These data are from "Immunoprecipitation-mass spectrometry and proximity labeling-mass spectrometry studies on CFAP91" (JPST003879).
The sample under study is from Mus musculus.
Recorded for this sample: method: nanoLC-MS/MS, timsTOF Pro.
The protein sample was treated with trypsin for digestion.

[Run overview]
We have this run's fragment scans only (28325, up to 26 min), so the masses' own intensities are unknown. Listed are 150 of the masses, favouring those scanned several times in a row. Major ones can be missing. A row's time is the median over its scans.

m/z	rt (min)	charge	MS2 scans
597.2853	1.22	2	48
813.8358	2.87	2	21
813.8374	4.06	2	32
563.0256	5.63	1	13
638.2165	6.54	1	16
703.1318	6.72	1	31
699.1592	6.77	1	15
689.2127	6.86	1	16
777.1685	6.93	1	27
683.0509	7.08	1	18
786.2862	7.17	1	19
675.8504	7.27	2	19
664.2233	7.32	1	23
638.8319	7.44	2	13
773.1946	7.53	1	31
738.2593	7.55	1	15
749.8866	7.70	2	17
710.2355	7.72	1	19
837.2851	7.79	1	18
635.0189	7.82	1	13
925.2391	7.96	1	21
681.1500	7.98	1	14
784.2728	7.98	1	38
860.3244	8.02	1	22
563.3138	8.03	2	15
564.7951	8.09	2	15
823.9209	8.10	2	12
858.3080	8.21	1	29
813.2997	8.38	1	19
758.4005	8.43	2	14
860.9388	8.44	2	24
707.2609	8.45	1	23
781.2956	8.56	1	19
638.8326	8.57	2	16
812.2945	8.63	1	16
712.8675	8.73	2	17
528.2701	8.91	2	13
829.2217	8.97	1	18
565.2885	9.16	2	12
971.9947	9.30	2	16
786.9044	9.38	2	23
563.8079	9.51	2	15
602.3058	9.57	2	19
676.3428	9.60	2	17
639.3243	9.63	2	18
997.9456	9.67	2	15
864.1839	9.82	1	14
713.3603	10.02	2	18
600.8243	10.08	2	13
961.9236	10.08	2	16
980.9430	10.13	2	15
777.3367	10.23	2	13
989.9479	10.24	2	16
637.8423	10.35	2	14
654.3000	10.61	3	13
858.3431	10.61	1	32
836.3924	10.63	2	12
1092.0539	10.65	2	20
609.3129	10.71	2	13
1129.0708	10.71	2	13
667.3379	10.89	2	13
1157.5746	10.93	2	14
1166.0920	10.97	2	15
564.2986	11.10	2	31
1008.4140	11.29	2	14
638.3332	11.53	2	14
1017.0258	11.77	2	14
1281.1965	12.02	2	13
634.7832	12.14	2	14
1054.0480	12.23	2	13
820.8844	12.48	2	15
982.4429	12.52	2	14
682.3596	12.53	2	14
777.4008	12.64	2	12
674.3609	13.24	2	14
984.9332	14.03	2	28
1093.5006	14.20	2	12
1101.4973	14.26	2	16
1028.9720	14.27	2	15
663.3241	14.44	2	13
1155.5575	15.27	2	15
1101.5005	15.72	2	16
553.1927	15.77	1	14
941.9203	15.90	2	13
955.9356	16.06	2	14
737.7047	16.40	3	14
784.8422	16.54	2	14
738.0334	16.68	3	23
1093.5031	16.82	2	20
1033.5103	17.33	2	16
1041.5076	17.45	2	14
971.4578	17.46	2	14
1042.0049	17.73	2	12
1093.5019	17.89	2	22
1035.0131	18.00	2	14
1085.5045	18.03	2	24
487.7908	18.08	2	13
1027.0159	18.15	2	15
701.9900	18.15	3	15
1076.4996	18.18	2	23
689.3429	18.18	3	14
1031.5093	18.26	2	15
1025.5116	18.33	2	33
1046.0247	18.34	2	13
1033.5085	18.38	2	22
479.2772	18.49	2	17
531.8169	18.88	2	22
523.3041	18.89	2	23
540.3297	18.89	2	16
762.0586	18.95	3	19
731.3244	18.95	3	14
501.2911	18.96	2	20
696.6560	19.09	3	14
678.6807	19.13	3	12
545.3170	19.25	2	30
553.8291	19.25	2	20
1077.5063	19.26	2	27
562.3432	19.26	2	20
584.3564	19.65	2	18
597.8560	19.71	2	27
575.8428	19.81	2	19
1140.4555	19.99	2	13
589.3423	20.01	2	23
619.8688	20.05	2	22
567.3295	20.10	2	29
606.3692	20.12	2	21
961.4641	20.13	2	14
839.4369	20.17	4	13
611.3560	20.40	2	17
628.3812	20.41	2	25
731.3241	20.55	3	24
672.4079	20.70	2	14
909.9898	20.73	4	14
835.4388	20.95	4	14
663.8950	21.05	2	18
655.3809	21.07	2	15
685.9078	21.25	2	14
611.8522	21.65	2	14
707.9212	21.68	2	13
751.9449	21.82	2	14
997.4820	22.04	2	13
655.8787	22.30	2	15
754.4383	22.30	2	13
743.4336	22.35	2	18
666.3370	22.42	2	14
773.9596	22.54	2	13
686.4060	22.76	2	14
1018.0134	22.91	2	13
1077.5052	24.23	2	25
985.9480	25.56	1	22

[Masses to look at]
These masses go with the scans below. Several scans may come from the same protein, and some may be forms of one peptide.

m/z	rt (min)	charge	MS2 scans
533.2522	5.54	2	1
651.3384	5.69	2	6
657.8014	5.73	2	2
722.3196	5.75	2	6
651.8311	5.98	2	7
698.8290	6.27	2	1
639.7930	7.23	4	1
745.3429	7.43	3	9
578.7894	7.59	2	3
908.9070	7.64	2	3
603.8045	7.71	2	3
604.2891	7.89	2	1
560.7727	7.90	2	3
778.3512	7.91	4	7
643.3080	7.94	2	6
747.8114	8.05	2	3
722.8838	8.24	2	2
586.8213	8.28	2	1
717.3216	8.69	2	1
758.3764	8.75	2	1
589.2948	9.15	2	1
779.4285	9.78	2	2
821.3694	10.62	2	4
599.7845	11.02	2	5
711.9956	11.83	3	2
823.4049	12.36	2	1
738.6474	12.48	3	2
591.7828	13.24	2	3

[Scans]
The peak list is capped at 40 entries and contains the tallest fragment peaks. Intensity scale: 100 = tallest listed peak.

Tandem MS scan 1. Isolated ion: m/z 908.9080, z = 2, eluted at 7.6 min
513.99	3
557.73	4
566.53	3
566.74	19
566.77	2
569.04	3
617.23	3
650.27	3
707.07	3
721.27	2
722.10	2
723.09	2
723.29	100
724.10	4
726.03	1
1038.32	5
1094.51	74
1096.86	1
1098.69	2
Candidates, best first: unknown

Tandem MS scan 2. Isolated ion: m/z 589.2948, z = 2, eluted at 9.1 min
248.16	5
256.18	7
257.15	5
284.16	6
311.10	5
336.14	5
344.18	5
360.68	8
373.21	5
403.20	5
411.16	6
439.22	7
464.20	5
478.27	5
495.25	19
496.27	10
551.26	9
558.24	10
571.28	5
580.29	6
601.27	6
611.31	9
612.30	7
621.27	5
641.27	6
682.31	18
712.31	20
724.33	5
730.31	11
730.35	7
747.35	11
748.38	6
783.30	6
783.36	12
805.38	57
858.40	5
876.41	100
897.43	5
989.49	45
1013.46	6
Candidates, best first:
1) STLAGHDTFTK, 0.75
Ion assignments: 248.16 is y2, 284.16 is b3-H2O, 373.21 is b4, 403.20 is y7^2, 411.16 is int(GHDT), 478.27 is y4-H2O, 495.25 is y9^2, 496.27 is y4, 580.29 is parent-H2O^2, 611.31 is y5, 682.31 is b7, 730.35 is y6-H2O, 748.38 is y6, 783.36 is b8, 805.38 is y7, 858.40 is y8-H2O, 876.41 is y8, 989.49 is y9, 1013.46 is b10-H2O

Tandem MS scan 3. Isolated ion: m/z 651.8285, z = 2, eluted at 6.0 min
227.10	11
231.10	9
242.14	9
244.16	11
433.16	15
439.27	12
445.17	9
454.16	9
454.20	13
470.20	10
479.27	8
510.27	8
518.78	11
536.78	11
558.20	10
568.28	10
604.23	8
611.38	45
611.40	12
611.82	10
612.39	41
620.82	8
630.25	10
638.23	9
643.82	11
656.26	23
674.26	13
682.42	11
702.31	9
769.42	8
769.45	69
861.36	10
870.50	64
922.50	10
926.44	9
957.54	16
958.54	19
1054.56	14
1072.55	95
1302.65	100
Candidates, best first:
1) TEN[Deamidated]STSAPAAKPK, 0.99
Ion assignments: 231.10 is b2, 244.16 is y2, 433.16 is b4, 479.27 is y10^2, 536.78 is y11^2, 611.38 is y6, 674.26 is b7-H2O, 682.42 is y7, 769.45 is y8, 870.50 is y9, 957.54 is y10, 958.54 is y10 iso1, 1054.56 is y11-H2O, 1072.55 is y11, 1302.65 is parent

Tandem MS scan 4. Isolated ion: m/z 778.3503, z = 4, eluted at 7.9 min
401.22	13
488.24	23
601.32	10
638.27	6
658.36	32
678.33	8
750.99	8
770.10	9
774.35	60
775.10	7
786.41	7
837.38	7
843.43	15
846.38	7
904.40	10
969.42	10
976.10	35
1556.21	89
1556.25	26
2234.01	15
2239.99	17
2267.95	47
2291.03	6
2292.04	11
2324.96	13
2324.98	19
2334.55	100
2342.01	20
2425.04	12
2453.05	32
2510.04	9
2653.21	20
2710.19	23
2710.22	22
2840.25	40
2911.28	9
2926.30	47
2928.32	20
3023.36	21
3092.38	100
Candidates, best first:
1) SPSEGPHQGPGQDHEREEQGQGQGLSPER, 0.90
Ion assignments: 401.22 is y3, 488.24 is y4, 601.32 is y5, 658.36 is y6, 786.41 is y7, 843.43 is y8, 904.40 is b17-H2O^2, 969.42 is b18-NH3^2, 976.10 is y27^3, 2234.01 is y20, 2267.95 is b21, 2291.03 is y21, 2292.04 is y21 iso1, 2324.98 is b22, 2425.04 is a23, 2453.05 is b23, 2510.04 is b24, 2653.21 is y24, 2710.19 is b26, 2710.22 is y25, 2926.30 is y27, 3023.36 is y28

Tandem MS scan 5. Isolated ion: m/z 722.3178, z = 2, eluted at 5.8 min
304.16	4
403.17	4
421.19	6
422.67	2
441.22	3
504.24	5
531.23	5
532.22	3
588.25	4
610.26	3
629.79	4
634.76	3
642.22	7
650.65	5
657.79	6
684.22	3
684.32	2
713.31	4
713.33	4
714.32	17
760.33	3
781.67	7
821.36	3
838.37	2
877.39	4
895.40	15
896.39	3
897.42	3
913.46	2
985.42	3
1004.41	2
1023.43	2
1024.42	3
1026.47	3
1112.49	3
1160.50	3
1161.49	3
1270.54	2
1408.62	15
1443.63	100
Candidates, best first:
1) EGPHQGPGQDHER, 0.99
Ion assignments: 304.16 is y2, 403.17 is b4-H2O, 421.19 is b4, 441.22 is y3, 531.23 is b5-H2O, 532.22 is b5-NH3, 588.25 is b6-H2O, 657.79 is y12^2, 713.33 is parent-H2O^2, 760.33 is b8, 821.36 is y7-NH3, 838.37 is y7, 877.39 is y8-H2O, 895.40 is y8, 985.42 is b10-H2O, 1160.50 is y10, 1443.63 is parent

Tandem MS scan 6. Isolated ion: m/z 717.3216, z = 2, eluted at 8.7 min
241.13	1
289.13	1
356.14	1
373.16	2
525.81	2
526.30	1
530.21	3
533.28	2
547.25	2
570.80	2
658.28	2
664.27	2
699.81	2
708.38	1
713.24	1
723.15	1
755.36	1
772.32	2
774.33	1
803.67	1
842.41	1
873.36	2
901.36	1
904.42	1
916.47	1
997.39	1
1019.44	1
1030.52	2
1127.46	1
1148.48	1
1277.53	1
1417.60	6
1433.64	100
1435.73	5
Candidates, best first:
1) REEDQNELNMR, 0.90
Ion assignments: 289.13 is y2-NH3, 530.21 is b4, 533.28 is y4, 658.28 is b5, 772.32 is b6, 873.36 is a7, 901.36 is b7, 904.42 is y7, 1019.44 is y8, 1148.48 is y9, 1277.53 is y10, 1433.64 is parent

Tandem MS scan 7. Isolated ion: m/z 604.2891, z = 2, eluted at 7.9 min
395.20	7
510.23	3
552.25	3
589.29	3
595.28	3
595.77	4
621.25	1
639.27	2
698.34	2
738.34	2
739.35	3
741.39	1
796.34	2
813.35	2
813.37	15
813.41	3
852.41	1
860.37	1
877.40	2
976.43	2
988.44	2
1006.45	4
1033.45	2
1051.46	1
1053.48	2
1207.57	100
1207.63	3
Candidates, best first:
1) SPERVEDYGR, 0.99
Ion assignments: 395.20 is y3, 510.23 is y4, 552.25 is y9-NH3^2, 595.28 is parent-H2O^2, 595.77 is parent-NH3^2, 621.25 is y5-H2O, 639.27 is y5, 698.34 is b6, 738.34 is y6, 796.34 is b7-NH3, 813.37 is b7, 976.43 is b8, 1006.45 is y8-NH3, 1033.45 is b9, 1207.57 is parent

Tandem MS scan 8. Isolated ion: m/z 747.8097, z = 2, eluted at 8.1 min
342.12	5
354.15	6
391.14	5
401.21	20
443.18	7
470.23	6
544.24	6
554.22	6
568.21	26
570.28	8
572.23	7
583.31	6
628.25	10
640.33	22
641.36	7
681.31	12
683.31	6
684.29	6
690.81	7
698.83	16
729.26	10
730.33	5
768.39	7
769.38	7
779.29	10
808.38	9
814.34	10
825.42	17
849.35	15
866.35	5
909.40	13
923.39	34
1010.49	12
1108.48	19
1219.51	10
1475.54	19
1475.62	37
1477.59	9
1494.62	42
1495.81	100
Candidates, best first:
1) EEQGQGQGLS[Phospho]PER, 0.99
Ion assignments: 401.21 is y3, 443.18 is int(EQGQ), 554.22 is b5-H2O, 568.21 is y4, 572.23 is b5, 583.31 is y5-H3PO4, 640.33 is y6-H3PO4, 698.83 is parent-H3PO4^2, 768.39 is y7-H3PO4, 814.34 is b8, 825.42 is y8-H3PO4, 849.35 is y7-NH3, 909.40 is b9-H2O, 923.39 is y8, 1010.49 is y10-H3PO4, 1108.48 is y10, 1219.51 is y11-NH3, 1494.62 is parent

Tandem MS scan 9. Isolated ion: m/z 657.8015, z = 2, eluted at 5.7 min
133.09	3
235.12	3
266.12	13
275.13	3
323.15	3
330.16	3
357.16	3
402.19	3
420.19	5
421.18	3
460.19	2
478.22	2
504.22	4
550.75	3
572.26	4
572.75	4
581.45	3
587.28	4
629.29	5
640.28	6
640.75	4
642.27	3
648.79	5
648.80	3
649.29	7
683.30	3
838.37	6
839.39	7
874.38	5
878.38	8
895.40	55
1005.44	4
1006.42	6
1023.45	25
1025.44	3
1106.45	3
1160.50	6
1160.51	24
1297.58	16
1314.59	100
Compared with scan 5, the neutral mass is about 129.03 Da lighter. Recurring here: scan 5's y7, y8 and y10.
Candidates, best first:
1) GPHQGPGQDHER, 0.99
Ion assignments: 266.12 is int(HQ), 402.19 is b4-H2O, 420.19 is b4, 460.19 is b5-NH3, 629.29 is y11^2, 648.79 is parent-H2O^2, 649.29 is parent-NH3^2, 838.37 is y7, 874.38 is b9, 878.38 is y8-NH3, 895.40 is y8, 1005.44 is y9-H2O, 1006.42 is y9-NH3, 1023.45 is y9, 1160.51 is y10, 1314.59 is parent

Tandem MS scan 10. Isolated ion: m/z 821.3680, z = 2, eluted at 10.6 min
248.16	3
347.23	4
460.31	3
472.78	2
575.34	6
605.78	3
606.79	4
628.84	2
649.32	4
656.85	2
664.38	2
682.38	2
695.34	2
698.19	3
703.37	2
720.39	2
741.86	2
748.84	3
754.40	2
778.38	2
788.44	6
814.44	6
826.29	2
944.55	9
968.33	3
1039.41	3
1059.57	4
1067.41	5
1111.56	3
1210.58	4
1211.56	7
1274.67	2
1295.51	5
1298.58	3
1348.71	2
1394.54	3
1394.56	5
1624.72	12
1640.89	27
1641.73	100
Candidates, best first:
1) AGDTSC[Trioxidation]DRGGVDIVTK, 0.90
Ion assignments: 248.16 is y2, 347.23 is y3, 460.31 is y4, 472.78 is y9^2, 575.34 is y5, 605.78 is y11^2, 649.32 is y12^2, 698.19 is b7, 748.84 is y14-NH3^2, 788.44 is y8, 944.55 is y9, 968.33 is b10, 1039.41 is a11, 1059.57 is y10, 1067.41 is b11, 1210.58 is y11, 1295.51 is b13, 1394.56 is b14, 1641.73 is parent

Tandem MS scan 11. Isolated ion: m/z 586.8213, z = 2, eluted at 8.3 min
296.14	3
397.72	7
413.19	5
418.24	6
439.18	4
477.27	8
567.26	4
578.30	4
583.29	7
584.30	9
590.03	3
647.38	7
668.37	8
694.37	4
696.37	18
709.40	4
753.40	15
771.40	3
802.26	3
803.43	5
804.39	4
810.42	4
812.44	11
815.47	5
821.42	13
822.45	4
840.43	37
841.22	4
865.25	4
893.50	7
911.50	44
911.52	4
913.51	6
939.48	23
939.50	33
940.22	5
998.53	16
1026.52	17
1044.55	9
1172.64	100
Candidates, best first:
1) NRSPAGLGSVSK, 0.99
Ion assignments: 477.27 is y5, 578.30 is parent-NH3^2, 583.29 is b6, 647.38 is y7, 696.37 is b7, 753.40 is b8, 812.44 is a9, 815.47 is y9, 840.43 is b9, 939.50 is b10, 998.53 is a11, 1026.52 is b11, 1172.64 is parent

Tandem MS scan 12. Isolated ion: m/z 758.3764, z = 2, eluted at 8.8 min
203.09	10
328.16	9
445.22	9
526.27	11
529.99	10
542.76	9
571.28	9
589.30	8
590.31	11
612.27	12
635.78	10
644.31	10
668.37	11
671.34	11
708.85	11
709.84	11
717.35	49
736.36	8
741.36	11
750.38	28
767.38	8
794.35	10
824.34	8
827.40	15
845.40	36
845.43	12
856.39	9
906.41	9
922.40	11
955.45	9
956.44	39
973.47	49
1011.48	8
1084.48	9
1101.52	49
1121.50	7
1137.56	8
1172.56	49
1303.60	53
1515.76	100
Candidates, best first:
1) VLMAQQQQEQNAK, 0.99
Ion assignments: 203.09 is int(MA), 526.27 is b5-NH3, 571.28 is y5-H2O, 708.85 is y12^2, 717.35 is y6, 827.40 is y7-H2O, 845.40 is y7, 955.45 is y8-H2O, 956.44 is y8-NH3, 973.47 is y8, 1101.52 is y9, 1172.56 is y10, 1303.60 is y11, 1515.76 is parent

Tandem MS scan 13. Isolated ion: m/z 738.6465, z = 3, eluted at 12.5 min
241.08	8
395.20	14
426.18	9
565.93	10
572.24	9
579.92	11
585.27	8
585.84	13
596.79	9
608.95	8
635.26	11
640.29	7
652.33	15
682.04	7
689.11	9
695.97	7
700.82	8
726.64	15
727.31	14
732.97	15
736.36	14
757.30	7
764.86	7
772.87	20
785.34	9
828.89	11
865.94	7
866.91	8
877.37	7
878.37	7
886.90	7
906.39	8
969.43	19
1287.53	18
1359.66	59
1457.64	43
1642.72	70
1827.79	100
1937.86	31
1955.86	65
Candidates, best first:
1) EEQGQGQGLS[Phospho]PERVEDYGR, 0.35
Ion assignments: 241.08 is b2-H2O, 395.20 is y3, 572.24 is b5, 635.26 is y10-H2O^2, 700.82 is y11^2, 732.97 is parent-NH3^3, 757.30 is b7, 772.87 is y14-H3PO4^2, 877.37 is y15-NH3^2, 969.43 is y17-H2O^2, 1287.53 is y10, 1359.66 is y12-H3PO4, 1457.64 is y12, 1642.72 is y14, 1827.79 is y16, 1937.86 is y17-H2O, 1955.86 is y17

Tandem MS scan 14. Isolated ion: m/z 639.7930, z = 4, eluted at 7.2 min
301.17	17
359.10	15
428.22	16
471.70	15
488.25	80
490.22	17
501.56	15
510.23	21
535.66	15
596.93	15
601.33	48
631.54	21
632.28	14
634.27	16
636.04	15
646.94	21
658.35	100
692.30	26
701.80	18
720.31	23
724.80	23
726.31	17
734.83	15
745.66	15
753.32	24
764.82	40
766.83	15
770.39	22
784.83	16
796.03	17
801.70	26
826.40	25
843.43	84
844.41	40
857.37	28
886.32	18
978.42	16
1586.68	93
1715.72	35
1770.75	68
Compared with scan 4, the neutral mass is about 554.23 Da lighter. Shared peaks include scan 4's y4, y5, y6 and y8. Shifted by that mass: scan 4's b22 to 1770.75 (b16 here).
Candidates, best first:
1) HQGPGQDHEREEQGQGQGLSPER, 0.90
Ion assignments: 301.17 is y5^2, 488.25 is y4, 510.23 is b13^3, 601.33 is y5, 658.35 is y6, 692.30 is b12-NH3^2, 720.31 is b7, 764.82 is b13^2, 784.83 is b14-NH3^2, 826.40 is y8-NH3, 843.43 is y8, 857.37 is b8, 978.42 is b18^2, 1770.75 is b16

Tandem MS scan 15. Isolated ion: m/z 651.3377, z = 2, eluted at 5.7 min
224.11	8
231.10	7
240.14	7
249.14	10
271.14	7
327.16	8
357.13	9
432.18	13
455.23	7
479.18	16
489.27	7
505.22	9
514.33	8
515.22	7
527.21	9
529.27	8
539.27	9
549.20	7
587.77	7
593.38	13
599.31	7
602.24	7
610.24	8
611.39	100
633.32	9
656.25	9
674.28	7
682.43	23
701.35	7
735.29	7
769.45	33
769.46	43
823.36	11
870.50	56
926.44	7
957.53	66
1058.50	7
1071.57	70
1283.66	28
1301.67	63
Against scan 3, the neutral mass is about 0.98 Da lighter. Recurring here: that scan's b2, y6, y7, y8, y9 and y10. Shifted by that mass: that scan's b4 to 432.18, y11 to 1071.57.
Candidates, best first:
1) TENSTSAPAAKPK, 0.99
Ion assignments: 231.10 is b2, 327.16 is int(SAPA), 432.18 is b4, 514.33 is y5, 602.24 is b6-H2O, 611.39 is y6, 682.43 is y7, 769.45 is y8, 870.50 is y9, 957.53 is y10, 1058.50 is b11, 1071.57 is y11, 1301.67 is parent

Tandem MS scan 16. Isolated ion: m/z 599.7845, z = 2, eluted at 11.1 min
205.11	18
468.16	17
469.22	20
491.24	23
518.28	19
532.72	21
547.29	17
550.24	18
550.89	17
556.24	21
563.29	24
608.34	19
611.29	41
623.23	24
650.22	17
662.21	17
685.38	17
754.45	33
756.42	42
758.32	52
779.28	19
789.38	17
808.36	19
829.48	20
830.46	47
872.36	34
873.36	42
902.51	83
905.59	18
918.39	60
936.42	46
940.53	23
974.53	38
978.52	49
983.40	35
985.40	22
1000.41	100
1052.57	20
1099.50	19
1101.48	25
Candidates, best first:
1) VVQNM[Oxidation]MFEGK, 0.95
Ion assignments: 550.24 is y9^2, 611.29 is y5, 758.32 is y6, 808.36 is y7-CH4SO, 872.36 is y7, 936.42 is y8-CH4SO, 983.40 is y8-NH3, 1000.41 is y8, 1099.50 is y9

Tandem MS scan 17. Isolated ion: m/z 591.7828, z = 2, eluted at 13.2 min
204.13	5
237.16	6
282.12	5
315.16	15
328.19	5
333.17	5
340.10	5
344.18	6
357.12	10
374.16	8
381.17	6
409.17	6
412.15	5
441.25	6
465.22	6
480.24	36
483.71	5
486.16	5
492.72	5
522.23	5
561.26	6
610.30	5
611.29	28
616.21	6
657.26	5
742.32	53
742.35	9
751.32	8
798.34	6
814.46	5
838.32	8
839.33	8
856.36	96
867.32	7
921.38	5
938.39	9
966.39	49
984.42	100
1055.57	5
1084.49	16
Relative to scan 16, the neutral mass is about 16.00 Da lighter. Recurring here: scan 16's y5. Shifted by that mass: that scan's y6 to 742.32, y7 to 856.36, y8 to 984.42.
Candidates, best first:
1) VVQNMMFEGK, 0.99
Ion assignments: 315.16 is y3-H2O, 333.17 is y3, 441.25 is b4, 480.24 is y4, 483.71 is y8-H2O^2, 492.72 is y8^2, 611.29 is y5, 742.32 is y6, 839.33 is y7-NH3, 856.36 is y7, 984.42 is y8

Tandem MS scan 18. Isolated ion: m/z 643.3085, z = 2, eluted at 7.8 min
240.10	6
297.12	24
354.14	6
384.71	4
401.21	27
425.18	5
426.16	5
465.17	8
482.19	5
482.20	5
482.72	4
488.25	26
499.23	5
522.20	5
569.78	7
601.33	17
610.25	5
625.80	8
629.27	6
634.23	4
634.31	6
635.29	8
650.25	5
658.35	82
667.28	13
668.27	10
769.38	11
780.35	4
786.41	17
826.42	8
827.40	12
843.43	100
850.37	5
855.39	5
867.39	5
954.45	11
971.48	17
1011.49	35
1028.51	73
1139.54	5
Against scan 14, the neutral mass is about 1270.54 Da lighter. Recurring here: that scan's y4, y5, y6 and y8.
Candidates, best first:
1) EQGQGQGLSPER, 0.99
Ion assignments: 240.10 is b2-H2O, 297.12 is b3-H2O, 401.21 is y3, 425.18 is b4-H2O, 426.16 is b4-NH3, 482.20 is b5-H2O, 488.25 is y4, 569.78 is y11-H2O^2, 601.33 is y5, 610.25 is b6-H2O, 634.31 is parent-H2O^2, 658.35 is y6, 667.28 is b7-H2O, 668.27 is b7-NH3, 769.38 is y7-NH3, 780.35 is b8-H2O, 786.41 is y7, 843.43 is y8, 867.39 is b9-H2O, 954.45 is y9-NH3, 971.48 is y9, 1011.49 is y10-NH3, 1028.51 is y10, 1139.54 is y11-NH3

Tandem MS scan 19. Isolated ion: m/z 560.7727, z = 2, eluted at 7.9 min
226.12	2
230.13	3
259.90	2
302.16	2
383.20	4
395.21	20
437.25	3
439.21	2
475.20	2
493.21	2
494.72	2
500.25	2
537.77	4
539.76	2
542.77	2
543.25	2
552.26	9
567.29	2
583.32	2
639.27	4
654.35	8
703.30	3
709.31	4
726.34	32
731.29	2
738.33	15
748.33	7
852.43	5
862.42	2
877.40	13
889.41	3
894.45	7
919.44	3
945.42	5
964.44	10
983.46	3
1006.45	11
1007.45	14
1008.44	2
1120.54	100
Against scan 7, the neutral mass is about 87.03 Da lighter. Shared peaks include that scan's y3, y5 and y6. Shifted by that mass: scan 7's b7 to 726.34 (b6 here), b8 to 889.41 (b7 here).
Candidates, best first:
1) PERVEDYGR, 0.99
Ion assignments: 383.20 is b3, 395.21 is y3, 439.21 is y7-NH3^2, 493.21 is y4-NH3, 500.25 is int(RVED), 552.26 is parent-NH3^2, 639.27 is y5, 709.31 is b6-NH3, 726.34 is b6, 738.33 is y6, 877.40 is y7-NH3, 889.41 is b7, 894.45 is y7, 1006.45 is y8-NH3, 1007.45 is y8-NH3 iso1, 1120.54 is parent

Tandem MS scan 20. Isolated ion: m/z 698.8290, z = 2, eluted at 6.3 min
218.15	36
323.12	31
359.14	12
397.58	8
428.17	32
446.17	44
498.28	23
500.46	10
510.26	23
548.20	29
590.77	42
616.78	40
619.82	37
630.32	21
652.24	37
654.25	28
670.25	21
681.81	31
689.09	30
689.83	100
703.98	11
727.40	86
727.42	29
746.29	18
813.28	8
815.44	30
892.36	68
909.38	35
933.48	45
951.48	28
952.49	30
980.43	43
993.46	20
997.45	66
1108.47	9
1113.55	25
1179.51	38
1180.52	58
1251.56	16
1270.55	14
Candidates, best first:
1) C[Carbamidomethyl]PTSHSPAAAQAAK, 0.80
Ion assignments: 359.14 is b3, 446.17 is b4, 510.26 is int(PAAAQA), 616.78 is b13-H2O^2, 652.24 is b6-H2O, 670.25 is b6, 689.83 is parent-H2O^2, 727.42 is y8, 909.38 is b9, 933.48 is y10-H2O, 951.48 is y10, 952.49 is y10 iso1, 980.43 is b10, 1108.47 is b11, 1179.51 is b12

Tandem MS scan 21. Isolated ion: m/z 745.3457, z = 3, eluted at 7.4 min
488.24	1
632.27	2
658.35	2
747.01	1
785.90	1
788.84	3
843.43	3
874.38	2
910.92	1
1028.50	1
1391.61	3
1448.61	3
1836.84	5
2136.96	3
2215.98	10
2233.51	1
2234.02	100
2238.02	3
Against scan 14, the neutral mass is about 322.13 Da lighter. The peaks in common include that scan's y4, y6 and y8. Shifted by that mass: that scan's b16 to 1448.61 (b13 here).
Candidates, best first:
1) PGQDHEREEQGQGQGLSPER, 0.90
Ion assignments: 488.24 is y4, 632.27 is b11^2, 658.35 is y6, 788.84 is b14^2, 843.43 is y8, 1028.50 is y10, 1391.61 is b12, 1448.61 is b13, 1836.84 is y16, 2136.96 is y19, 2234.02 is parent

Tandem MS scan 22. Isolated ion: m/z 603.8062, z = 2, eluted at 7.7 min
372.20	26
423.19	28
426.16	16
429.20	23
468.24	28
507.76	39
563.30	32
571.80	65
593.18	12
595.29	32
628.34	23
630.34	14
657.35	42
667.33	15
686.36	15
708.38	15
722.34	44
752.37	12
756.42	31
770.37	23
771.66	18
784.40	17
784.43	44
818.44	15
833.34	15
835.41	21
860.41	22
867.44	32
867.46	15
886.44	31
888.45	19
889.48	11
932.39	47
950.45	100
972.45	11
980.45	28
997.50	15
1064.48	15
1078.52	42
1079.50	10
Candidates, best first:
1) KQDIEAVM[Oxidation]EK, 0.98
Ion assignments: 423.19 is y3, 429.20 is int(DIEA), 468.24 is b4-NH3, 571.80 is parent-CH4SO^2, 595.29 is parent-NH3^2, 667.33 is b6-H2O, 722.34 is y6, 756.42 is a7, 784.43 is b7, 835.41 is y7, 867.46 is b8-CH4SO, 886.44 is y8-CH4SO, 950.45 is y8, 1078.52 is y9

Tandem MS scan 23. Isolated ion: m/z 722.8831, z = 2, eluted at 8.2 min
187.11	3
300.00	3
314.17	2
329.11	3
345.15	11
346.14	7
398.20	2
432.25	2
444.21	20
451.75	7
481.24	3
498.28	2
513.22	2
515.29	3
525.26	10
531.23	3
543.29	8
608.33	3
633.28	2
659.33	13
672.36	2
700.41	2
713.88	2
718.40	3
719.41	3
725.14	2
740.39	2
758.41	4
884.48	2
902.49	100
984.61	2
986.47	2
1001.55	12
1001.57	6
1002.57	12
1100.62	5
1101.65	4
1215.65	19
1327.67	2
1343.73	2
Candidates, best first:
1) TQDVVPSTSASKPK, 0.99
Ion assignments: 314.17 is int(DVV), 345.15 is b3, 444.21 is b4, 451.75 is y9^2, 525.26 is b5-H2O, 608.33 is y12^2, 672.36 is y13^2, 713.88 is parent-H2O^2, 718.40 is y7, 884.48 is y9-H2O, 902.49 is y9, 986.47 is b10, 1001.57 is y10, 1100.62 is y11, 1215.65 is y12, 1343.73 is y13

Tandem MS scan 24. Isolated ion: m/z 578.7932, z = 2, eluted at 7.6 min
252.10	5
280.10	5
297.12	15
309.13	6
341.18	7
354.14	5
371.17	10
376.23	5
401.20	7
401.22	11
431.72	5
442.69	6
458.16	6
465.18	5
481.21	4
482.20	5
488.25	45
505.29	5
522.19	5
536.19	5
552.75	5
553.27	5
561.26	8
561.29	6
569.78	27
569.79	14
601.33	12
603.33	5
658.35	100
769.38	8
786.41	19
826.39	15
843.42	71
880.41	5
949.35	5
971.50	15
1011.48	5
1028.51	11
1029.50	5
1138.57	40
Relative to scan 18, this peptide measures about 129.03 Da lighter. Shared peaks include that scan's y3, y4, y5, y6, y7, y8, y9 and y10.
Candidates, best first:
1) QGQGQGLSPER, 0.99
Ion assignments: 297.12 is b3-NH3, 354.14 is b4-NH3, 371.17 is b4, 401.22 is y3, 481.21 is b5-H2O, 482.20 is b5-NH3, 488.25 is y4, 569.78 is parent-H2O^2, 601.33 is y5, 658.35 is y6, 769.38 is y7-NH3, 786.41 is y7, 826.39 is y8-NH3, 843.42 is y8, 971.50 is y9, 1011.48 is y10-NH3, 1028.51 is y10

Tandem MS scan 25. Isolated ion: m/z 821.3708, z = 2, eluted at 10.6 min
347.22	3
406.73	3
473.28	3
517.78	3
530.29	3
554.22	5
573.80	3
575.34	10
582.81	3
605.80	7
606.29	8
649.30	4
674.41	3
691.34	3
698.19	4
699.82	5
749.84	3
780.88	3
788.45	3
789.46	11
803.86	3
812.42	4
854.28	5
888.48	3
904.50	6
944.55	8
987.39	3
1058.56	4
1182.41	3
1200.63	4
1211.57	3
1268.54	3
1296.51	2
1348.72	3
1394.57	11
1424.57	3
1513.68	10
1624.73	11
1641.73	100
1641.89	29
The same precursor as scan 10 and at about the same time. Shared peaks include scan 10's b7, b14, y3, y5, y8, y9 and y11^2.
Candidates, best first:
1) AGDTSC[Trioxidation]DRGGVDIVTK, 0.90
Ion assignments: 347.22 is y3, 530.29 is y10^2, 575.34 is y5, 605.80 is y11^2, 649.30 is y12^2, 674.41 is y6, 698.19 is b7, 699.82 is y13^2, 788.45 is y8, 854.28 is b8, 944.55 is y9, 1182.41 is b12, 1394.57 is b14, 1513.68 is y14, 1641.73 is parent

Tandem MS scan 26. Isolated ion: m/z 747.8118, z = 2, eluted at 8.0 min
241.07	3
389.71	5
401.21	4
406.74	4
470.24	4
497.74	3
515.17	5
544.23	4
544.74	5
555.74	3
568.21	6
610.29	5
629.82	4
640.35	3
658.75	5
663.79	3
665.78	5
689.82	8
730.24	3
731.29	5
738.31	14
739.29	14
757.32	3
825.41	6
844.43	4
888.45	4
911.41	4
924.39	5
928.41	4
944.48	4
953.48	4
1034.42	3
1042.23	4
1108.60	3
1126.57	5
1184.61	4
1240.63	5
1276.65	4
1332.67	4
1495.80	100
Candidates, best first:
1) EEQGQGQGLS[Phospho]PER, 0.85
Ion assignments: 470.24 is y4-H3PO4, 568.21 is y4, 640.35 is y6-H3PO4, 738.31 is y6, 739.29 is parent-NH3^2, 757.32 is b7, 825.41 is y8-H3PO4, 953.48 is y9-H3PO4, 1034.42 is y9-NH3

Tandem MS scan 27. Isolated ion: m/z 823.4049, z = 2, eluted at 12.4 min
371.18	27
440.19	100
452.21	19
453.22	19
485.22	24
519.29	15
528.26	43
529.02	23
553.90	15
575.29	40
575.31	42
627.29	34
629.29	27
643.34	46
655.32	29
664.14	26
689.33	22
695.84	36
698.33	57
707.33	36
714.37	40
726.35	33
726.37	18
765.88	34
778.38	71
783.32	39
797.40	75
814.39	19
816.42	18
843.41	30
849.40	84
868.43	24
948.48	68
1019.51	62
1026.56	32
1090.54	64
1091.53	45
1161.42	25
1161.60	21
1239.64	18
Candidates, best first:
1) AAGGPMAAAVAAPSAGM[Oxidation]TK, 0.90
Ion assignments: 371.18 is int(PMAA), 452.21 is y4, 485.22 is b6, 627.29 is b8, 643.34 is y7-CH4SO, 689.33 is y7-H2O, 698.33 is b9, 707.33 is y7, 778.38 is y8, 797.40 is b10, 814.39 is parent-H2O^2, 849.40 is y9, 868.43 is b11, 948.48 is y10, 1019.51 is y11, 1090.54 is y12, 1161.60 is y13

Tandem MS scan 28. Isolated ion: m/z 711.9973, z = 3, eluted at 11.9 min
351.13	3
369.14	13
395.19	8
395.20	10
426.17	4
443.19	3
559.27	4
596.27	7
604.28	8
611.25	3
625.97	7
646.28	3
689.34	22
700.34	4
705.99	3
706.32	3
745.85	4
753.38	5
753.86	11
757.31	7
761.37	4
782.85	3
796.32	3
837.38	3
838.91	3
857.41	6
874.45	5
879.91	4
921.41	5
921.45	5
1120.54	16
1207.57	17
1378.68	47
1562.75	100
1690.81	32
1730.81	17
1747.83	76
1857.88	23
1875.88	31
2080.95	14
Compared with scan 8, this peptide measures about 639.37 Da heavier. Shifted by that mass: scan 8's y4 to 1207.57 (y10 here), y8 to 1562.75 (y14 here), y10 to 1747.83 (y16 here).
Candidates, best first:
1) EEQGQGQGLSPERVEDYGR, 0.99
Ion assignments: 369.14 is b3-H2O, 395.20 is y3, 426.17 is b4-H2O, 443.19 is int(EQGQ), 604.28 is y10^2, 611.25 is b6-H2O, 625.97 is y17^3, 689.34 is y12^2, 705.99 is parent-H2O^3, 706.32 is parent-NH3^3, 753.38 is y13^2, 757.31 is b7, 796.32 is b8-H2O, 1120.54 is y9, 1207.57 is y10, 1562.75 is y14, 1690.81 is y15, 1730.81 is y16-NH3, 1747.83 is y16, 1857.88 is y17-H2O, 1875.88 is y17

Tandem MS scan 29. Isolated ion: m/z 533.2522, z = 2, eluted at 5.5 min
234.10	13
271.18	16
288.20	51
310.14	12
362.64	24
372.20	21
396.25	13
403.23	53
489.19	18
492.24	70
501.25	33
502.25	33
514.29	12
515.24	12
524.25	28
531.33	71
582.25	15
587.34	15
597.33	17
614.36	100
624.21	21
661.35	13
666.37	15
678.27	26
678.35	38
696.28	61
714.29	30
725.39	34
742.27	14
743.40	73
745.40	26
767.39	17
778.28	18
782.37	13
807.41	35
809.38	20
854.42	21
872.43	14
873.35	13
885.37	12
Candidates, best first:
1) EEEM[Oxidation]KDLR, 0.99
Ion assignments: 271.18 is y2-NH3, 288.20 is y2, 403.23 is y3, 501.25 is parent-CH4SO^2, 514.29 is y4-NH3, 524.25 is parent-H2O^2, 531.33 is y4, 614.36 is y5-CH4SO, 678.35 is y5, 778.28 is b6, 807.41 is y6, 873.35 is b7-H2O

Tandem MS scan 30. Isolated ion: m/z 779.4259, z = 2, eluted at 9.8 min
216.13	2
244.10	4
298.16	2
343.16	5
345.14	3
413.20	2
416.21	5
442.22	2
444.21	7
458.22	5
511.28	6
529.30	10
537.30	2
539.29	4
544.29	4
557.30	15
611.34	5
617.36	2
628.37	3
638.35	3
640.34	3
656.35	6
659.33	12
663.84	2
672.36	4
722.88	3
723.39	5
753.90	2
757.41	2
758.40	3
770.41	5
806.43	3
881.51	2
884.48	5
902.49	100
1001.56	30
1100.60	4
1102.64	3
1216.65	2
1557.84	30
Compared with scan 23, this peptide measures about 113.09 Da heavier. Shared peaks include scan 23's y9, y10 and y13^2. Moved by the same mass: scan 23's b3 to 458.22 (b4 here).
Candidates, best first:
1) LTQDVVPSTSASKPK, 0.90
Ion assignments: 216.13 is int(SK), 343.16 is int(QDV), 442.22 is int(QDVV), 444.21 is int(TQDV), 458.22 is b4, 617.36 is y6, 638.35 is b6-H2O, 656.35 is b6, 672.36 is y13^2, 722.88 is y14^2, 770.41 is parent-H2O^2, 884.48 is y9-H2O, 902.49 is y9, 1001.56 is y10, 1557.84 is parent

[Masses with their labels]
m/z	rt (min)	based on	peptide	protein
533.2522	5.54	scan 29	EEEM[Oxidation]KDLR	KRT10 of Homo sapiens (or a close relative), a contaminant
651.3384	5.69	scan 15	TENSTSAPAAKPK	H1-0
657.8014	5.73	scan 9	GPHQGPGQDHER	Prm2
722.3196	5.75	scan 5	EGPHQGPGQDHER	Prm2
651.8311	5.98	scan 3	TEN[Deamidated]STSAPAAKPK	H1-0
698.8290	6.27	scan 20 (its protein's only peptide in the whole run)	C[Carbamidomethyl]PTSHSPAAAQAAK (uncertain)	Mtx1, if the peptide is right (rests on one peptide)
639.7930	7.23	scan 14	HQGPGQDHEREEQGQGQGLSPER	Prm2
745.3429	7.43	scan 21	PGQDHEREEQGQGQGLSPER	Prm2
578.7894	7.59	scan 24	QGQGQGLSPER	Prm2
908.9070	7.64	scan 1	unlabelled	-
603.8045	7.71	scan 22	KQDIEAVM[Oxidation]EK	Garin3
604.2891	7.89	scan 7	SPERVEDYGR	Prm2
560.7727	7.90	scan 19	PERVEDYGR	Prm2
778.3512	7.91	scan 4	SPSEGPHQGPGQDHEREEQGQGQGLSPER	Prm2
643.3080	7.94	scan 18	EQGQGQGLSPER	Prm2
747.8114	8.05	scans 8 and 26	EEQGQGQGLS[Phospho]PER	Prm2
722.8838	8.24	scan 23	TQDVVPSTSASKPK	Hypothetical LOC69357 (Q8C1R9)
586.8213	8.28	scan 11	NRSPAGLGSVSK	Garin3
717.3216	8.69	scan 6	REEDQNELNMR	Cfap91
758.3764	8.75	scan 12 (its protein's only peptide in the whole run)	VLMAQQQQEQNAK	Ccdc200 (rests on one peptide)
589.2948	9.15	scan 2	STLAGHDTFTK (uncertain)	-
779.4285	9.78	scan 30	LTQDVVPSTSASKPK	Hypothetical LOC69357 (Q8C1R9)
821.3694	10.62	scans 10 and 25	AGDTSC[Trioxidation]DRGGVDIVTK	Garin3
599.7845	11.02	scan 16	VVQNM[Oxidation]MFEGK	Cfap91
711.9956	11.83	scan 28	EEQGQGQGLSPERVEDYGR	Prm2
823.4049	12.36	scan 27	AAGGPMAAAVAAPSAGM[Oxidation]TK	Garin3
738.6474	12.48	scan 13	EEQGQGQGLS[Phospho]PERVEDYGR (only a guess)	Prm2, if the peptide is right
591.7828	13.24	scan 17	VVQNMMFEGK	Cfap91

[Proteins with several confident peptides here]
- Scans 4, 5, 7, 8, 9, 14, 18, 19, 21, 24, 26 and 28: 11 peptides of Protamine-2 (Prm2, P07978). These scans cover residues 8-42 of its 107 residues. Scan 13 may belong here too.
- Scans 6, 16 and 17: 2 peptides of Cilia- and flagella-associated protein 91 (Cfap91, Q8BRC6). These scans cover residues 302-312 and 506-515 of its 783 residues.
- Scans 10, 11, 22, 25 and 27: 4 peptides of Golgi-associated RAB2B interactor protein 3 (Garin3, Q5STT6). These scans cover residues 346-364, 580-591, 611-626 and 631-640 of its 665 residues.
- Scans 23 and 30: 2 peptides of Hypothetical LOC69357 (1700003E24Rik, Q8C1R9). These scans cover residues 11-25 of its 78 residues.